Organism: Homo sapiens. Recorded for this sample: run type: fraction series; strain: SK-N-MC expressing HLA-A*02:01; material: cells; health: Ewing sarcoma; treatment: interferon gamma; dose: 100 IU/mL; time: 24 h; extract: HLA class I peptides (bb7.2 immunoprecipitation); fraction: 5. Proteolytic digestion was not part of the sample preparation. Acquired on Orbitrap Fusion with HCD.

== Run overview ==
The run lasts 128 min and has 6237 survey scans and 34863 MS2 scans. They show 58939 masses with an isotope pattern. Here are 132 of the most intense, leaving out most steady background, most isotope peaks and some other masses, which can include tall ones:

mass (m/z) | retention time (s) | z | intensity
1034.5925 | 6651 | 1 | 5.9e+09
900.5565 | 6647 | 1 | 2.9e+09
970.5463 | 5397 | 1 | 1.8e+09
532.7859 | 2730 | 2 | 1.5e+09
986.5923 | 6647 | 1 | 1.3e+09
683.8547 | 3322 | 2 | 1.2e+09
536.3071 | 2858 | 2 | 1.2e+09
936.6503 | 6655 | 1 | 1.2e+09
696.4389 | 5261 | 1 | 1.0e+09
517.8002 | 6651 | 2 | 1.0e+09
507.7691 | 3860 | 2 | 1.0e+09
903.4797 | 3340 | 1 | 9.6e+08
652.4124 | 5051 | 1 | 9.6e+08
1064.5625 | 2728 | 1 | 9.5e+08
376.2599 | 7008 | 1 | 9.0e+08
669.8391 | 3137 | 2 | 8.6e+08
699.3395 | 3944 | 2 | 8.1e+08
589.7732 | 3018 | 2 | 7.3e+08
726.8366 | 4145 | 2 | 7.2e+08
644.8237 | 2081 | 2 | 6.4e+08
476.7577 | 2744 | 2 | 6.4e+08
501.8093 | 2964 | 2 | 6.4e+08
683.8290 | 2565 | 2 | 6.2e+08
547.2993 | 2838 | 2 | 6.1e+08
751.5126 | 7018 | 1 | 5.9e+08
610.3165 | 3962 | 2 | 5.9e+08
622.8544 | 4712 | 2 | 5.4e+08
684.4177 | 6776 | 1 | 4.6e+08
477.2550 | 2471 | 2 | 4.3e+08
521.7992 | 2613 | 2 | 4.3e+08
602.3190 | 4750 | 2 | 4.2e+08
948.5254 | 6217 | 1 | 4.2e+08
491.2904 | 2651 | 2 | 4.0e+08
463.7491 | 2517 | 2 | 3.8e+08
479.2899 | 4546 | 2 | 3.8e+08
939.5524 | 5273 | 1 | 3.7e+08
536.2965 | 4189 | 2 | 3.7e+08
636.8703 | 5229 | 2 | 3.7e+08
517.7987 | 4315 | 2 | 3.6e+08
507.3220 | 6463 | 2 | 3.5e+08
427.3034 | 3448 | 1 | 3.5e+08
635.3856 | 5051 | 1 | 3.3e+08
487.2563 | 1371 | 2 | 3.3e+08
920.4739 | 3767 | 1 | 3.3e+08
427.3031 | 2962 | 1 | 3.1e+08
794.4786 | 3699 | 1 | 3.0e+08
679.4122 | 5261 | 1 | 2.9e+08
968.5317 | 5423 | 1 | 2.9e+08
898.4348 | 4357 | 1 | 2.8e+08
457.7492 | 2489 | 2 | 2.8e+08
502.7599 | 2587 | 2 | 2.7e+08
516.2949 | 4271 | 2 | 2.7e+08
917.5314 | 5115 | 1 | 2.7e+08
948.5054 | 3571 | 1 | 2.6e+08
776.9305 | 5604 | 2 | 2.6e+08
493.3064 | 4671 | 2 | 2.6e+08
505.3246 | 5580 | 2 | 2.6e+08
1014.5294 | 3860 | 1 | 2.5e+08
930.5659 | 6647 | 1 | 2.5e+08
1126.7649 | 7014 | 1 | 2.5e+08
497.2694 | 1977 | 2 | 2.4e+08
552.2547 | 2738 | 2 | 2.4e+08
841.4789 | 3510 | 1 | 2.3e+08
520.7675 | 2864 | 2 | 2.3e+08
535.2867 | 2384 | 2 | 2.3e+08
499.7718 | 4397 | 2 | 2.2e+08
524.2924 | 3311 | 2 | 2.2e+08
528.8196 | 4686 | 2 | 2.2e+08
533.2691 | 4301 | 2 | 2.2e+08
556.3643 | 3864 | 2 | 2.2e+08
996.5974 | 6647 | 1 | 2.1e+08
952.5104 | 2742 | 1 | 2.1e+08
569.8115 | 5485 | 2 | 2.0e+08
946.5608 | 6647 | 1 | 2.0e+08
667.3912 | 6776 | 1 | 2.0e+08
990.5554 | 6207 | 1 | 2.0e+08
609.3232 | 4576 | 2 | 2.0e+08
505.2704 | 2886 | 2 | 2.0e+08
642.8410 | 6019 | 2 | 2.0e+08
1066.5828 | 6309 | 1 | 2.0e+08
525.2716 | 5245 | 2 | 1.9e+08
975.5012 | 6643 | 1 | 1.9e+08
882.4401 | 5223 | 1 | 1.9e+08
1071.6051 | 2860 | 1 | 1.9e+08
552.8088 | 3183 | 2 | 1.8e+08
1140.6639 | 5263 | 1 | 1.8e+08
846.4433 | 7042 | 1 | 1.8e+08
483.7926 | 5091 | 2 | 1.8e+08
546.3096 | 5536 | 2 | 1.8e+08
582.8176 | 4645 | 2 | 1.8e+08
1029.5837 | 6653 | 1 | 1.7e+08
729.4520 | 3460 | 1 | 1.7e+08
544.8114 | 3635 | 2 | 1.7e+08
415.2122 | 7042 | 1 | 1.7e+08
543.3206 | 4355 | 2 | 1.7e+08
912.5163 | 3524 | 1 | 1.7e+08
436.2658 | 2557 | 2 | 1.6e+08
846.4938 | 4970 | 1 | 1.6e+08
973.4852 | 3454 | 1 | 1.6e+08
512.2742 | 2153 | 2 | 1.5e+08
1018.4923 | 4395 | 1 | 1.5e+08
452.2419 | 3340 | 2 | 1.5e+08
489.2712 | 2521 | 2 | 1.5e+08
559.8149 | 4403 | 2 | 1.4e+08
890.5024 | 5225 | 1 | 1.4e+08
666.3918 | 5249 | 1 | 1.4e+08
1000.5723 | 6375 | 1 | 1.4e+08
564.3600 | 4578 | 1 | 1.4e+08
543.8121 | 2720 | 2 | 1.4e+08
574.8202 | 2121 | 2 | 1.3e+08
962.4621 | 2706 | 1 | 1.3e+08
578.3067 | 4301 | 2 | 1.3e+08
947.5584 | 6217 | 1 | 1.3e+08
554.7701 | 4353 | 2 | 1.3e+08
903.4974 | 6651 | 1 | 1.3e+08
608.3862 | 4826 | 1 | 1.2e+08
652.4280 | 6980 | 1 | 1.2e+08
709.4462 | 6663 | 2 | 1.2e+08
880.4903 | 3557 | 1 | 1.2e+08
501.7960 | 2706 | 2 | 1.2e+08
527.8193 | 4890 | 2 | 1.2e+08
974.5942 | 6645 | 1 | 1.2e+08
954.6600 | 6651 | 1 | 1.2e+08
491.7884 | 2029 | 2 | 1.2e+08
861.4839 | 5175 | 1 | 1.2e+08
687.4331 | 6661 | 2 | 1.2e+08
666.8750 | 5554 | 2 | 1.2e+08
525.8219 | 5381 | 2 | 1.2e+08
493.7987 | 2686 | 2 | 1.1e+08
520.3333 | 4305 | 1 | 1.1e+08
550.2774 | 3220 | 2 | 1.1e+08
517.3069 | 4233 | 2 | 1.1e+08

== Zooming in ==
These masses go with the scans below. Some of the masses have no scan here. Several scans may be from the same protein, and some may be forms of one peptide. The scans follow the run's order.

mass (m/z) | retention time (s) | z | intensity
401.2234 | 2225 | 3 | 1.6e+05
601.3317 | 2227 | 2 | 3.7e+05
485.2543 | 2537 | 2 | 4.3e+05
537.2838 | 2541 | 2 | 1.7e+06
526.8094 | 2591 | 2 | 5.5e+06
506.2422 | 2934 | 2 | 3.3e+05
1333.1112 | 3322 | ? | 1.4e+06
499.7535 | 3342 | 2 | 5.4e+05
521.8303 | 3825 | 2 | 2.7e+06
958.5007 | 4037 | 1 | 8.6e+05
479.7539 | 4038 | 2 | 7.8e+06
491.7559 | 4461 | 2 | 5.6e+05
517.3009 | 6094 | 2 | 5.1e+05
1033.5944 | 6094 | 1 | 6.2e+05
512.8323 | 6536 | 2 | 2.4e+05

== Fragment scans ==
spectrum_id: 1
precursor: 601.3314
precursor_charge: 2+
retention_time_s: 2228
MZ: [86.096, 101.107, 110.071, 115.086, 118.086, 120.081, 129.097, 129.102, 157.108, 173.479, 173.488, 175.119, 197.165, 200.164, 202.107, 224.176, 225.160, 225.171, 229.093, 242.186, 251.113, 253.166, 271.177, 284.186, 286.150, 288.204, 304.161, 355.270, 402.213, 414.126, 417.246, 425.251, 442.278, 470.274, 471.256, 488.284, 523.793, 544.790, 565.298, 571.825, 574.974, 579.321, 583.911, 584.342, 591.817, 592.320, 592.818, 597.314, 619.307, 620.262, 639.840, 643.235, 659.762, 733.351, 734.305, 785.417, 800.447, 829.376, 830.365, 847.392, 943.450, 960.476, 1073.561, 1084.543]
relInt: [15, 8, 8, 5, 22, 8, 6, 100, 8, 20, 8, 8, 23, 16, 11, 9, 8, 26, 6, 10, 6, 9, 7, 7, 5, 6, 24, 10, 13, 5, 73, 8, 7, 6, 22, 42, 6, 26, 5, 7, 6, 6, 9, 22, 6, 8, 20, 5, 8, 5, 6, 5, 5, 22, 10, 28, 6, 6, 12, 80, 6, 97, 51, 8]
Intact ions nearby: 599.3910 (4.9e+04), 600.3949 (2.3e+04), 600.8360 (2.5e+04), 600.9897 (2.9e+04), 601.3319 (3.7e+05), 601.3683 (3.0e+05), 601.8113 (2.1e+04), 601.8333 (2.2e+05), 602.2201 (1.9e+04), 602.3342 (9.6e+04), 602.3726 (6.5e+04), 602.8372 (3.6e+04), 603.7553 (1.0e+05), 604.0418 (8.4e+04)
Identified fragments: immonium L/I at 86.096, a1 at 101.107, b2-H2O at 224.176, b2-NH3 at 225.160, int(NN) at 229.093, b2 at 242.186, y2-NH3 at 271.177, int(ER) at 286.150, y2 at 288.204, b3 at 355.270, y3 at 417.246, precursor-NH3^2 at 592.818, y5 at 619.307, y6 at 733.351, b7 at 785.417, y7-H2O at 829.376, y7-NH3 at 830.365, y7 at 847.392, y8-NH3 at 943.450, y8 at 960.476, y9 at 1073.561
Sequence: KLLNNSDERL - 0.99

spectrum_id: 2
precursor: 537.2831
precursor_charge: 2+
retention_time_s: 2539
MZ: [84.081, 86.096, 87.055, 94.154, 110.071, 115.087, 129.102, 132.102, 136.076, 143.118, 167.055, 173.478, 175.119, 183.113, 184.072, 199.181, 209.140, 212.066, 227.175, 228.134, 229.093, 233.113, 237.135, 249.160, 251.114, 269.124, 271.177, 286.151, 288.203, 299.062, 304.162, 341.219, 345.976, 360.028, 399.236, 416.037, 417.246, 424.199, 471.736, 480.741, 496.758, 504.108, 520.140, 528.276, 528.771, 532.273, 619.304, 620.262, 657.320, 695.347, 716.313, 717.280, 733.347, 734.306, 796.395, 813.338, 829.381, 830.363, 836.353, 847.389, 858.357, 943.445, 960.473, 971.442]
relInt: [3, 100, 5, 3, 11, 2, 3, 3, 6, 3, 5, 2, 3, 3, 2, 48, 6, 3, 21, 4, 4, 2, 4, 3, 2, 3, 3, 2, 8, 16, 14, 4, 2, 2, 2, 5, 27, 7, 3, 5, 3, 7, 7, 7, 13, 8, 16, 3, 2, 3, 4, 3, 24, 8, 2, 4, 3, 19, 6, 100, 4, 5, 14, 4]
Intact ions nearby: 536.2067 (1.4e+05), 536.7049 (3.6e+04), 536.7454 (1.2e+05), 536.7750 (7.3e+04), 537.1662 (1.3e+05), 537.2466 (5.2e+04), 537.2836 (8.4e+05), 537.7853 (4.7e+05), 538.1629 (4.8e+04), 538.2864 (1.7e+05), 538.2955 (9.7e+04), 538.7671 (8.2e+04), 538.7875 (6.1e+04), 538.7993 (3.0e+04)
Relative to scan 1, this peptide measures about 128.10 Da lighter. Recurring here: that scan's y2, y3, y5, y6, y7 and y8. Moved by the same mass: scan 1's b3 to 227.175 (b2 here), b7 to 657.320 (b6 here).
Identified fragments: immonium L/I at 86.096, immonium N at 87.055, y1 at 132.102, a2 at 199.181, b2 at 227.175, int(LN) at 228.134, int(NN) at 229.093, y2-NH3 at 271.177, int(ER) at 286.151, y2 at 288.203, b3 at 341.219, y3-H2O at 399.236, y3 at 417.246, y7^2 at 424.199, b8^2 at 471.736, y8^2 at 480.741, precursor-H2O^2 at 528.276, precursor-NH3^2 at 528.771, y4 at 532.273, y5 at 619.304, b6 at 657.320, y6 at 733.347, y7-H2O at 829.381, y7-NH3 at 830.363, y7 at 847.389, y8-NH3 at 943.445, y8 at 960.473
Sequence: LLNNSDERL - 0.99

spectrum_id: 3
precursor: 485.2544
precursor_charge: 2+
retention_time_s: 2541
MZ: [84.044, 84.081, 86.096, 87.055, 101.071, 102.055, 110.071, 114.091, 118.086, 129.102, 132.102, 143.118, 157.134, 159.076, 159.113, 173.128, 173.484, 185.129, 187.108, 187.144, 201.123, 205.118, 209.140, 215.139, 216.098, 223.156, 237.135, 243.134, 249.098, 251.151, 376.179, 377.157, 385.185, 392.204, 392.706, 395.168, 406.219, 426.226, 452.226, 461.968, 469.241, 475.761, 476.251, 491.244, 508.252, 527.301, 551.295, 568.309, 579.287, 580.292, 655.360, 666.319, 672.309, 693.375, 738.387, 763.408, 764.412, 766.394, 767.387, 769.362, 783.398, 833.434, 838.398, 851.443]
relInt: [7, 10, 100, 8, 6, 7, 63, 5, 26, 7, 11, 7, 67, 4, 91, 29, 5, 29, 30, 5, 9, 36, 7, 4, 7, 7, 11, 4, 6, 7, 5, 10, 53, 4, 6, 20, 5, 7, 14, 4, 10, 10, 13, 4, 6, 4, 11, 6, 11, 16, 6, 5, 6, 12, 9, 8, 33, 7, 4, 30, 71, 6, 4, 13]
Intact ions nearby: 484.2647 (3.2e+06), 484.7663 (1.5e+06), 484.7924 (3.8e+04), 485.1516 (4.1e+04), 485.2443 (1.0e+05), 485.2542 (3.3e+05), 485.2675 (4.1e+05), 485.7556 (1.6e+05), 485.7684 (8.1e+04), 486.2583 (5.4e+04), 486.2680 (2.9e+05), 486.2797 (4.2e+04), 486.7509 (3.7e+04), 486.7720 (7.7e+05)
Identified fragments: immonium Q-NH3 at 84.044, immonium Q at 101.071, immonium H at 110.071, y1 at 118.086, a2 at 159.113, b2 at 187.108, y7^2 at 392.204, int(SQVH) at 452.226, y4 at 469.241, precursor-H2O^2 at 476.251, y5 at 568.309, y7 at 783.398
Sequence: SVSQVHVDV - 0.95

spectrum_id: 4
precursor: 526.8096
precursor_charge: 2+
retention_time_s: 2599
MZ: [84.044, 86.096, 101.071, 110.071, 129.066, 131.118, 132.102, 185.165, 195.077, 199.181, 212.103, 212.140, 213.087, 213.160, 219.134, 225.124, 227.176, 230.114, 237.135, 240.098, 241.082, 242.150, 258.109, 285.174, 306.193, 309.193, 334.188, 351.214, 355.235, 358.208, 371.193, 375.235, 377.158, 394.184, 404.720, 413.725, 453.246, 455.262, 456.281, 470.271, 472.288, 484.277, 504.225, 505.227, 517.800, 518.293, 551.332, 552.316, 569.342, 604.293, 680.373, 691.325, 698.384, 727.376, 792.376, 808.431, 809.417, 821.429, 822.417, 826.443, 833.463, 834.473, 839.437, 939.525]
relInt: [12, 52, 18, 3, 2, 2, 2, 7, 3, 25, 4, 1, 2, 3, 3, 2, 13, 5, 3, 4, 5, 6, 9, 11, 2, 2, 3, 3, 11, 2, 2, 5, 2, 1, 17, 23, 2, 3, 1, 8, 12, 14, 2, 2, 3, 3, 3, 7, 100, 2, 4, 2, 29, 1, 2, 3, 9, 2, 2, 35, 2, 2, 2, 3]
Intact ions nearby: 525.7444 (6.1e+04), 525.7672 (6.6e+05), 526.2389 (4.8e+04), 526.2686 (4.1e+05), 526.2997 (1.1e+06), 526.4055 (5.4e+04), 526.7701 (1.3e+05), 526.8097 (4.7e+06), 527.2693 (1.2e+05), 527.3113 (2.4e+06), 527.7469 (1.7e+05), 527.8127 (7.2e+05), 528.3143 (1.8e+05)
Identified fragments: immonium E-H2O at 84.044, immonium L/I at 86.096, immonium Q at 101.071, a2 at 199.181, y2 at 219.134, b2 at 227.176, int(QE-CO) at 230.114, int(QE-H2O) at 240.098, int(LQ) at 242.150, int(QE) at 258.109, y5^2 at 285.174, int(PPR) at 351.214, b3 at 355.235, y3-NH3 at 358.208, int(LQE) at 371.193, y3 at 375.235, y7-H2O^2 at 404.720, y7^2 at 413.725, y4-NH3 at 455.262, a4 at 456.281, y8^2 at 470.271, y4 at 472.288, b4 at 484.277, precursor-H2O^2 at 517.800, precursor-NH3^2 at 518.293, y5-H2O at 551.332, y5-NH3 at 552.316, y5 at 569.342, y6-H2O at 680.373, y6 at 698.384, y7-H2O at 808.431, y7-NH3 at 809.417, y7 at 826.443, y8 at 939.525
Sequence: LLQEPPRTV - 0.99

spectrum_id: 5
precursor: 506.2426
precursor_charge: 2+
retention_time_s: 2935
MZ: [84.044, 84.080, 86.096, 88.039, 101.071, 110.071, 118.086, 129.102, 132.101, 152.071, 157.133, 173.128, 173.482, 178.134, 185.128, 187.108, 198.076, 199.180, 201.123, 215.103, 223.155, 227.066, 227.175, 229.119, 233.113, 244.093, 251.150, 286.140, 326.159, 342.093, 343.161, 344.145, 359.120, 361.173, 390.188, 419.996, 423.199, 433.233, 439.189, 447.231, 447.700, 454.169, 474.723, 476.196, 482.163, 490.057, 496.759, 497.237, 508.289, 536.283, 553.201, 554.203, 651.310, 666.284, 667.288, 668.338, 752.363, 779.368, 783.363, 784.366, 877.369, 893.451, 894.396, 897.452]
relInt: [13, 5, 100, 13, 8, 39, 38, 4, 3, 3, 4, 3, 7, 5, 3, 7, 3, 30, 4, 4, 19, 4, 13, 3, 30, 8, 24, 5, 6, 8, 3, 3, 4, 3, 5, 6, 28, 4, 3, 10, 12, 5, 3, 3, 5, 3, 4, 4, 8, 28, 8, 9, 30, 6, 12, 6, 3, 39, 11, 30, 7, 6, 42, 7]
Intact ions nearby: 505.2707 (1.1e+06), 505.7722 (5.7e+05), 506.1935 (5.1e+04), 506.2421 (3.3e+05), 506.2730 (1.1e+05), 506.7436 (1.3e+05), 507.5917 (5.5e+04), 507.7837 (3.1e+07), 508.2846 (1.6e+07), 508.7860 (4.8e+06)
Identified fragments: immonium Q-NH3 at 84.044, immonium L/I at 86.096, immonium D at 88.039, immonium Q at 101.071, immonium H at 110.071, y1 at 118.086, int(DI-CO) at 201.123, y2-H2O at 215.103, a2 at 223.155, int(DI) at 229.119, y2 at 233.113, int(DQ) at 244.093, b2 at 251.150, int(LGD) at 286.140, b6^2 at 326.159, y3-H2O at 343.161, y3-NH3 at 344.145, int(DQD) at 359.120, y3 at 361.173, b7^2 at 390.188, b4 at 423.199, b8-NH3^2 at 439.189, b8^2 at 447.700, y4 at 476.196, precursor-H2O^2 at 497.237, a5 at 508.289, b5 at 536.283, b6 at 651.310, b7 at 779.368, b8-NH3 at 877.369, b8 at 894.396
Sequence: HLGDIDQDV - 0.99

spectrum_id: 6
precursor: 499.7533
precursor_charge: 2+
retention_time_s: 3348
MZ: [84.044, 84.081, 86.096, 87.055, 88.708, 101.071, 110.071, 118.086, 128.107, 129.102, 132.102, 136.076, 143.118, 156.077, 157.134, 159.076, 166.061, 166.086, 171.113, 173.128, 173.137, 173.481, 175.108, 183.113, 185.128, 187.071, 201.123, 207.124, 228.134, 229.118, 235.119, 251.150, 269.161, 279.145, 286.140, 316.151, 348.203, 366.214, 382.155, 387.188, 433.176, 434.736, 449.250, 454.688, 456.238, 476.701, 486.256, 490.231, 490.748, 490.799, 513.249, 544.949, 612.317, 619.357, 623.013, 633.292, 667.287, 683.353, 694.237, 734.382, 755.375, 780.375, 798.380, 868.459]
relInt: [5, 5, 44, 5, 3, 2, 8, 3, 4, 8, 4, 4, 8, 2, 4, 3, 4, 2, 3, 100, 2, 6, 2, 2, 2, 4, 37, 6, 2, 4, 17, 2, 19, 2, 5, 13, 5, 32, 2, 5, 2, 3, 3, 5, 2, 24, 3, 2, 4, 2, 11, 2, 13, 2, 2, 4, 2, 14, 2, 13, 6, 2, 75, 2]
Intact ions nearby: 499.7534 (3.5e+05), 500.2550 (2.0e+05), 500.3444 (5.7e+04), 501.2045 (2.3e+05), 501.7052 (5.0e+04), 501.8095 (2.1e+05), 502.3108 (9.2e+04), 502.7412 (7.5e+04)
Identified fragments: immonium L/I at 86.096, immonium H at 110.071, y1 at 132.102, int(AV-CO) at 143.118, int(DA-CO) at 159.076, int(AV) at 171.113, a2 at 173.128, b2-H2O at 183.113, int(DA) at 187.071, b2 at 201.123, int(PH-CO) at 207.124, int(LD) at 229.118, int(PH) at 235.119, y2-H2O at 251.150, y2 at 269.161, int(DAV) at 286.140, b3 at 316.151, y3-H2O at 348.203, y3 at 366.214, int(M(ox)PH) at 382.155, b4 at 387.188, int(DAVM(ox)) at 433.176, y4-CH4SO at 449.250, y8^2 at 456.238, b5 at 486.256, precursor-H2O^2 at 490.748, y4 at 513.249, y5 at 612.317, y6-CH4SO at 619.357, b6 at 633.292, y6 at 683.353, y7-CH4SO at 734.382, y7-H2O at 780.375, y7 at 798.380
Sequence: SLDAVM(ox)PHL - 0.99

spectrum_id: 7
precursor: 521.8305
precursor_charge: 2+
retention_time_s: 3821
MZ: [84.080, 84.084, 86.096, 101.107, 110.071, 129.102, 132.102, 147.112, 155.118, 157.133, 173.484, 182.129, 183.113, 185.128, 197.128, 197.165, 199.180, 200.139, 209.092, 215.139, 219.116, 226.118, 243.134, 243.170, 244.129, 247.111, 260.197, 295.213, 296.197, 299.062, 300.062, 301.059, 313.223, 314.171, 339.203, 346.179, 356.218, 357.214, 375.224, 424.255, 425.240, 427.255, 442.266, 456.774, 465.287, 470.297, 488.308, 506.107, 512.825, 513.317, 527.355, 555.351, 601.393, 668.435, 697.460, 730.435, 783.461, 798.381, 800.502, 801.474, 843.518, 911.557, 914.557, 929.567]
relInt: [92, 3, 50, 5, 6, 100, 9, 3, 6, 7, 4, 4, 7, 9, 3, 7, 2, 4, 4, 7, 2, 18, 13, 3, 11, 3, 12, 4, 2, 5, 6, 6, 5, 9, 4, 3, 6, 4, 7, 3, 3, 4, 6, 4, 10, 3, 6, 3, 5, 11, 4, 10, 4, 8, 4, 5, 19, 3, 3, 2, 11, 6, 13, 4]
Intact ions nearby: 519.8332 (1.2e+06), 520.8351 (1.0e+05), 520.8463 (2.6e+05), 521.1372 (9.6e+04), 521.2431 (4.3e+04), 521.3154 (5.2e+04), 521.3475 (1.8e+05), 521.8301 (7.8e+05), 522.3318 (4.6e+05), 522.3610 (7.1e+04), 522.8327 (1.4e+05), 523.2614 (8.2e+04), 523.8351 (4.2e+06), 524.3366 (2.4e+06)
Identified fragments: immonium K-NH3 at 84.080, immonium L/I at 86.096, a1 at 101.107, y1 at 132.102, b2-H2O at 182.129, b2-NH3 at 183.113, b2 at 200.139, y2-NH3 at 243.170, y2 at 260.197, b3-H2O at 295.213, b3-NH3 at 296.197, b3 at 313.223, int(ALE) at 314.171, int(LEI) at 356.218, y3-H2O at 357.214, y3 at 375.224, b4-H2O at 424.255, b4-NH3 at 425.240, int(ALEI) at 427.255, b4 at 442.266, y4-H2O at 470.297, y4 at 488.308, precursor-H2O^2 at 512.825, precursor-NH3^2 at 513.317, a5 at 527.355, b5 at 555.351, y5 at 601.393, b6 at 668.435, y6 at 730.435, b7 at 783.461, y7 at 843.518, b8 at 911.557, y8 at 914.557
Sequence: KALEILDKI - 0.99

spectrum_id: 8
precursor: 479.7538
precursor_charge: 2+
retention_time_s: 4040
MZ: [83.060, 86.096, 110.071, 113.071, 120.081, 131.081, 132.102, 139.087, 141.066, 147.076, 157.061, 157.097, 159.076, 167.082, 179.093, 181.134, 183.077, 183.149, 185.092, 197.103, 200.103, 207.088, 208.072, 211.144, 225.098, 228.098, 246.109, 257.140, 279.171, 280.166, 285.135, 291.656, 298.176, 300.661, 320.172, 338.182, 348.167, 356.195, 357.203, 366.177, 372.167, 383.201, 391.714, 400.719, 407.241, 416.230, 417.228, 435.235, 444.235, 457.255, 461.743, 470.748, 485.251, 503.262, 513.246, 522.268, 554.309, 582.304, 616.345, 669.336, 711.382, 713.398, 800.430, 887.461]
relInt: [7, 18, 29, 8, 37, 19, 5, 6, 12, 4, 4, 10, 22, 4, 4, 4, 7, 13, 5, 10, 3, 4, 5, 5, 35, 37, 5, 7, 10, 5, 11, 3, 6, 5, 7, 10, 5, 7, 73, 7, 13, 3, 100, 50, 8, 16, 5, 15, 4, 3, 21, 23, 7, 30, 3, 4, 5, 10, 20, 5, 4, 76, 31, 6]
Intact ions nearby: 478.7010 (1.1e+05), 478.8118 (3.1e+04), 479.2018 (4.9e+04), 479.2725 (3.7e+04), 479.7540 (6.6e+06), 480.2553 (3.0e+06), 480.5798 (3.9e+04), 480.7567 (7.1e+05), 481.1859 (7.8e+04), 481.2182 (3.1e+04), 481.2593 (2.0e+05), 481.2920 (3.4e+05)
Identified fragments: immonium L/I at 86.096, immonium H at 110.071, immonium F at 120.081, a2 at 131.081, y1 at 132.102, b2-H2O at 141.066, int(SP-CO) at 157.097, b2 at 159.076, int(SP-H2O) at 167.082, int(PI-CO) at 183.149, int(SP) at 185.092, int(SH-CO) at 197.103, int(SH-H2O) at 207.088, int(PI) at 211.144, int(SH) at 225.098, b3-H2O at 228.098, b3 at 246.109, int(HF-CO) at 257.140, y2 at 279.171, int(SPI-H2O) at 280.166, int(HF) at 285.135, int(SPI) at 298.176, int(ISH-H2O) at 320.172, int(ISH) at 338.182, y6^2 at 357.203, int(SHF) at 372.167, y7-H2O^2 at 391.714, y7^2 at 400.719, y3 at 416.230, int(PISH) at 435.235, y8^2 at 444.235, precursor-H2O^2 at 470.748, y4-H2O at 485.251, y4 at 503.262, int(PISHF) at 582.304, y5 at 616.345, y6 at 713.398, y7 at 800.430, y8 at 887.461
Sequence: ASSPISHFL - 0.99

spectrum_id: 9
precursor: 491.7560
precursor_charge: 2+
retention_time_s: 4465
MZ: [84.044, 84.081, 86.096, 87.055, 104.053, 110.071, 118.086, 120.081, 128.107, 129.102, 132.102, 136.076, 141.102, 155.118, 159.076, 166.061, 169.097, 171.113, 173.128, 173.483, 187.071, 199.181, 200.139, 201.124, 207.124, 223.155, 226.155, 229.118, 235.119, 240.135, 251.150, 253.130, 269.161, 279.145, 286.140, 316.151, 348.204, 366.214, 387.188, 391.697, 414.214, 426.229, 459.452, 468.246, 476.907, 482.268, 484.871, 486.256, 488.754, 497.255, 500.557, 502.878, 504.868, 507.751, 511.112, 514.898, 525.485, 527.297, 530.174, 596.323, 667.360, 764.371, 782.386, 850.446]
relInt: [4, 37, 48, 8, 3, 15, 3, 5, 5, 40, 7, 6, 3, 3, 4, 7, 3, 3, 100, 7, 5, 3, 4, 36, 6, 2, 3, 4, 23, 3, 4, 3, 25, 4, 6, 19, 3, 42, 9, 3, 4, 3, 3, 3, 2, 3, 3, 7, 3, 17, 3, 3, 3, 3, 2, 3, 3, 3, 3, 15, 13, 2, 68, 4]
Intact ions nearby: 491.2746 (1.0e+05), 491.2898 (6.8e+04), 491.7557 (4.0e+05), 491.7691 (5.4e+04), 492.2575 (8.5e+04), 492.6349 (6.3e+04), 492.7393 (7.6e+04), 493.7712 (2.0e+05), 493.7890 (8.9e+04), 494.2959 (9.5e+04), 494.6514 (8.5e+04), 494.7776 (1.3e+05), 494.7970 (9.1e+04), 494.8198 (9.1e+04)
Compared with scan 6, this peptide measures about 15.99 Da lighter. Recurring here: scan 6's b2, b3, b4, b5, y1, y2 and y3. Moved by the same mass: scan 6's y4 to 497.255, y5 to 596.323, y6 to 667.360, y7 to 782.386.
Identified fragments: immonium L/I at 86.096, immonium M at 104.053, immonium H at 110.071, y1 at 132.102, int(DA-CO) at 159.076, int(AV) at 171.113, a2 at 173.128, int(DA) at 187.071, b2 at 201.124, int(PH-CO) at 207.124, int(LD) at 229.118, int(PH) at 235.119, y2-H2O at 251.150, y2 at 269.161, int(DAV) at 286.140, b3 at 316.151, y3-H2O at 348.204, y3 at 366.214, b4 at 387.188, y7^2 at 391.697, b5-H2O at 468.246, b5 at 486.256, y4 at 497.255, y5 at 596.323, y6 at 667.360, y7-H2O at 764.371, y7 at 782.386
Sequence: SLDAVMPHL - 0.99

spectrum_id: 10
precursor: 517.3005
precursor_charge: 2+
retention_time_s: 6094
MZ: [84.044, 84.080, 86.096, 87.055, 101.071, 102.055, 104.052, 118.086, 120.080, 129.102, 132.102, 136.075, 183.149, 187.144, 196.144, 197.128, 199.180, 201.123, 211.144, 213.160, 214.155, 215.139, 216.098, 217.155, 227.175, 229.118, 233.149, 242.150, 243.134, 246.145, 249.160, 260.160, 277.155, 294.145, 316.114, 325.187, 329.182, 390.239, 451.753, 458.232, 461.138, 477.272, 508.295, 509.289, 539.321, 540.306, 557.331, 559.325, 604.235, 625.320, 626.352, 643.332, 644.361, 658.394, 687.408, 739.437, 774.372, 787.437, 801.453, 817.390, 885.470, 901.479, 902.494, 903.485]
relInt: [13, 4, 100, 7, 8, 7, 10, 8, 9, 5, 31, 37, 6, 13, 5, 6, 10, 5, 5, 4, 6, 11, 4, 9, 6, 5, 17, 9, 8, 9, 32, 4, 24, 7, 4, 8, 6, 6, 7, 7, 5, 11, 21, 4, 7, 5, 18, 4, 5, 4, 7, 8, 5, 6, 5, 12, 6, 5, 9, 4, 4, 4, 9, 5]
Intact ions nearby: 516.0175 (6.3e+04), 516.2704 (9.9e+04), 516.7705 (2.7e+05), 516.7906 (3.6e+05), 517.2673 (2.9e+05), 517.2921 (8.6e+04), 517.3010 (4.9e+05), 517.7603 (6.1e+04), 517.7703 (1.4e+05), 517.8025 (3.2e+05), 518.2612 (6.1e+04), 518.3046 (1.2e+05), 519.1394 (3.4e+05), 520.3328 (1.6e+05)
Identified fragments: immonium L/I at 86.096, immonium N at 87.055, y1 at 132.102, immonium Y at 136.075, int(PL-CO) at 183.149, int(LL-CO) at 199.180, int(LS) at 201.123, int(PL) at 211.144, y2-H2O at 215.139, int(NT) at 216.098, int(LL) at 227.175, y2 at 233.149, a2 at 249.160, b2 at 277.155, int(PLN) at 325.187, y3-H2O at 329.182, b3 at 390.239, b4 at 477.272, precursor-H2O^2 at 508.295, y5-H2O at 539.321, y5-NH3 at 540.306, y5 at 557.331, y6-H2O at 626.352, y6 at 644.361, b6 at 687.408, y7-H2O at 739.437, b7 at 801.453, b8-NH3 at 885.470, b8 at 902.494
Sequence: YLLSPLNTL - 0.99
Looks chimeric with: QILGFVENL/2 at m/z 516.79, with b2 at 242.150, y2 at 246.145, b5 at 559.325, b6 at 658.394, b7 at 787.437, b8 at 901.479

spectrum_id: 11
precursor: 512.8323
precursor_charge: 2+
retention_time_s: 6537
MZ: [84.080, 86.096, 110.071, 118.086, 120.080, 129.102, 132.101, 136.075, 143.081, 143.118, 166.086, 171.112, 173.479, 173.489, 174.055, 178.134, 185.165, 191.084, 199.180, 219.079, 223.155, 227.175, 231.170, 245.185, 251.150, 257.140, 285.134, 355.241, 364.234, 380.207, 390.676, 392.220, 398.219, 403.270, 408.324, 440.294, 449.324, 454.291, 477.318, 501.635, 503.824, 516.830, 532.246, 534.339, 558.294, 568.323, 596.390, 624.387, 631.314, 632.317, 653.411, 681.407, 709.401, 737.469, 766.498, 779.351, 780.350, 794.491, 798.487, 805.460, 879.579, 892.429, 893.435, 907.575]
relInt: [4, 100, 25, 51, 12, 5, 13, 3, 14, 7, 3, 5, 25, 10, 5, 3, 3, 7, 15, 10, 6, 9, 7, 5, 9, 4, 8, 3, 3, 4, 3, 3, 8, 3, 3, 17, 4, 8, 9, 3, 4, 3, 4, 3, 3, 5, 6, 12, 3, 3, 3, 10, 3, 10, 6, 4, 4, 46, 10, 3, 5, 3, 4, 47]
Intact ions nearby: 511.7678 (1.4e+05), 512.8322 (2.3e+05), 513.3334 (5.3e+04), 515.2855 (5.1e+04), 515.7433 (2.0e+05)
Identified fragments: immonium L/I at 86.096, immonium H at 110.071, y1 at 118.086, immonium F at 120.080, a2 at 199.180, int(LH-CO) at 223.155, b2 at 227.175, y2 at 231.170, int(LH) at 251.150, b3 at 364.234, b8^2 at 454.291, precursor-H2O^2 at 503.824, a7 at 766.498, b7 at 794.491, y7 at 798.487, a8 at 879.579, b8 at 907.575
Sequence: ILHALVFLV - 0.40; else FHLLLIGVI - 0.10

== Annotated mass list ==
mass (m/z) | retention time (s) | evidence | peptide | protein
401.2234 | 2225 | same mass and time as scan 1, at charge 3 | KLLNNSDERL | ARID4B
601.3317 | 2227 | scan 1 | KLLNNSDERL | ARID4B
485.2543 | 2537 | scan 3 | SVSQVHVDV | FANCI
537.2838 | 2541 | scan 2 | LLNNSDERL | ARID4B
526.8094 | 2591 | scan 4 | LLQEPPRTV | PAWR
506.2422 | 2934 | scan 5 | HLGDIDQDV | FANCI
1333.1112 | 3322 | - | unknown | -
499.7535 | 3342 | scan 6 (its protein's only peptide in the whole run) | SLDAVM(ox)PHL | SIAH1 (rests on one peptide)
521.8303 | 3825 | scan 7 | KALEILDKI | GBP4
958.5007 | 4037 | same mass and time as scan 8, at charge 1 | ASSPISHFL | FANCI
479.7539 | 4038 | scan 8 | ASSPISHFL | FANCI
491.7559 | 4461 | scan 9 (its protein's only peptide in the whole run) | SLDAVMPHL | SIAH1 (rests on one peptide)
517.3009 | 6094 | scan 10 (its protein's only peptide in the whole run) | YLLSPLNTL | HASPIN (rests on one peptide)
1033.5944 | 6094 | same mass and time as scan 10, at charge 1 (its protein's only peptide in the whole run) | YLLSPLNTL | HASPIN (rests on one peptide)
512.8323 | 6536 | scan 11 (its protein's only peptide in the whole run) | ILHALVFLV (only a guess) | OR14J1, if the peptide is right (rests on one peptide)

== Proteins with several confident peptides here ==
- Scans 1 and 2: 2 peptides of AT-rich interactive domain-containing protein 4B (ARID4B, Q4LE39). These scans cover residues 907-916 of its 1312 residues.
- Scans 3, 5 and 8: 3 peptides of Fanconi anemia group I protein (FANCI, Q9NVI1). These scans cover residues 452-460, 563-571 and 1056-1064 of its 1328 residues.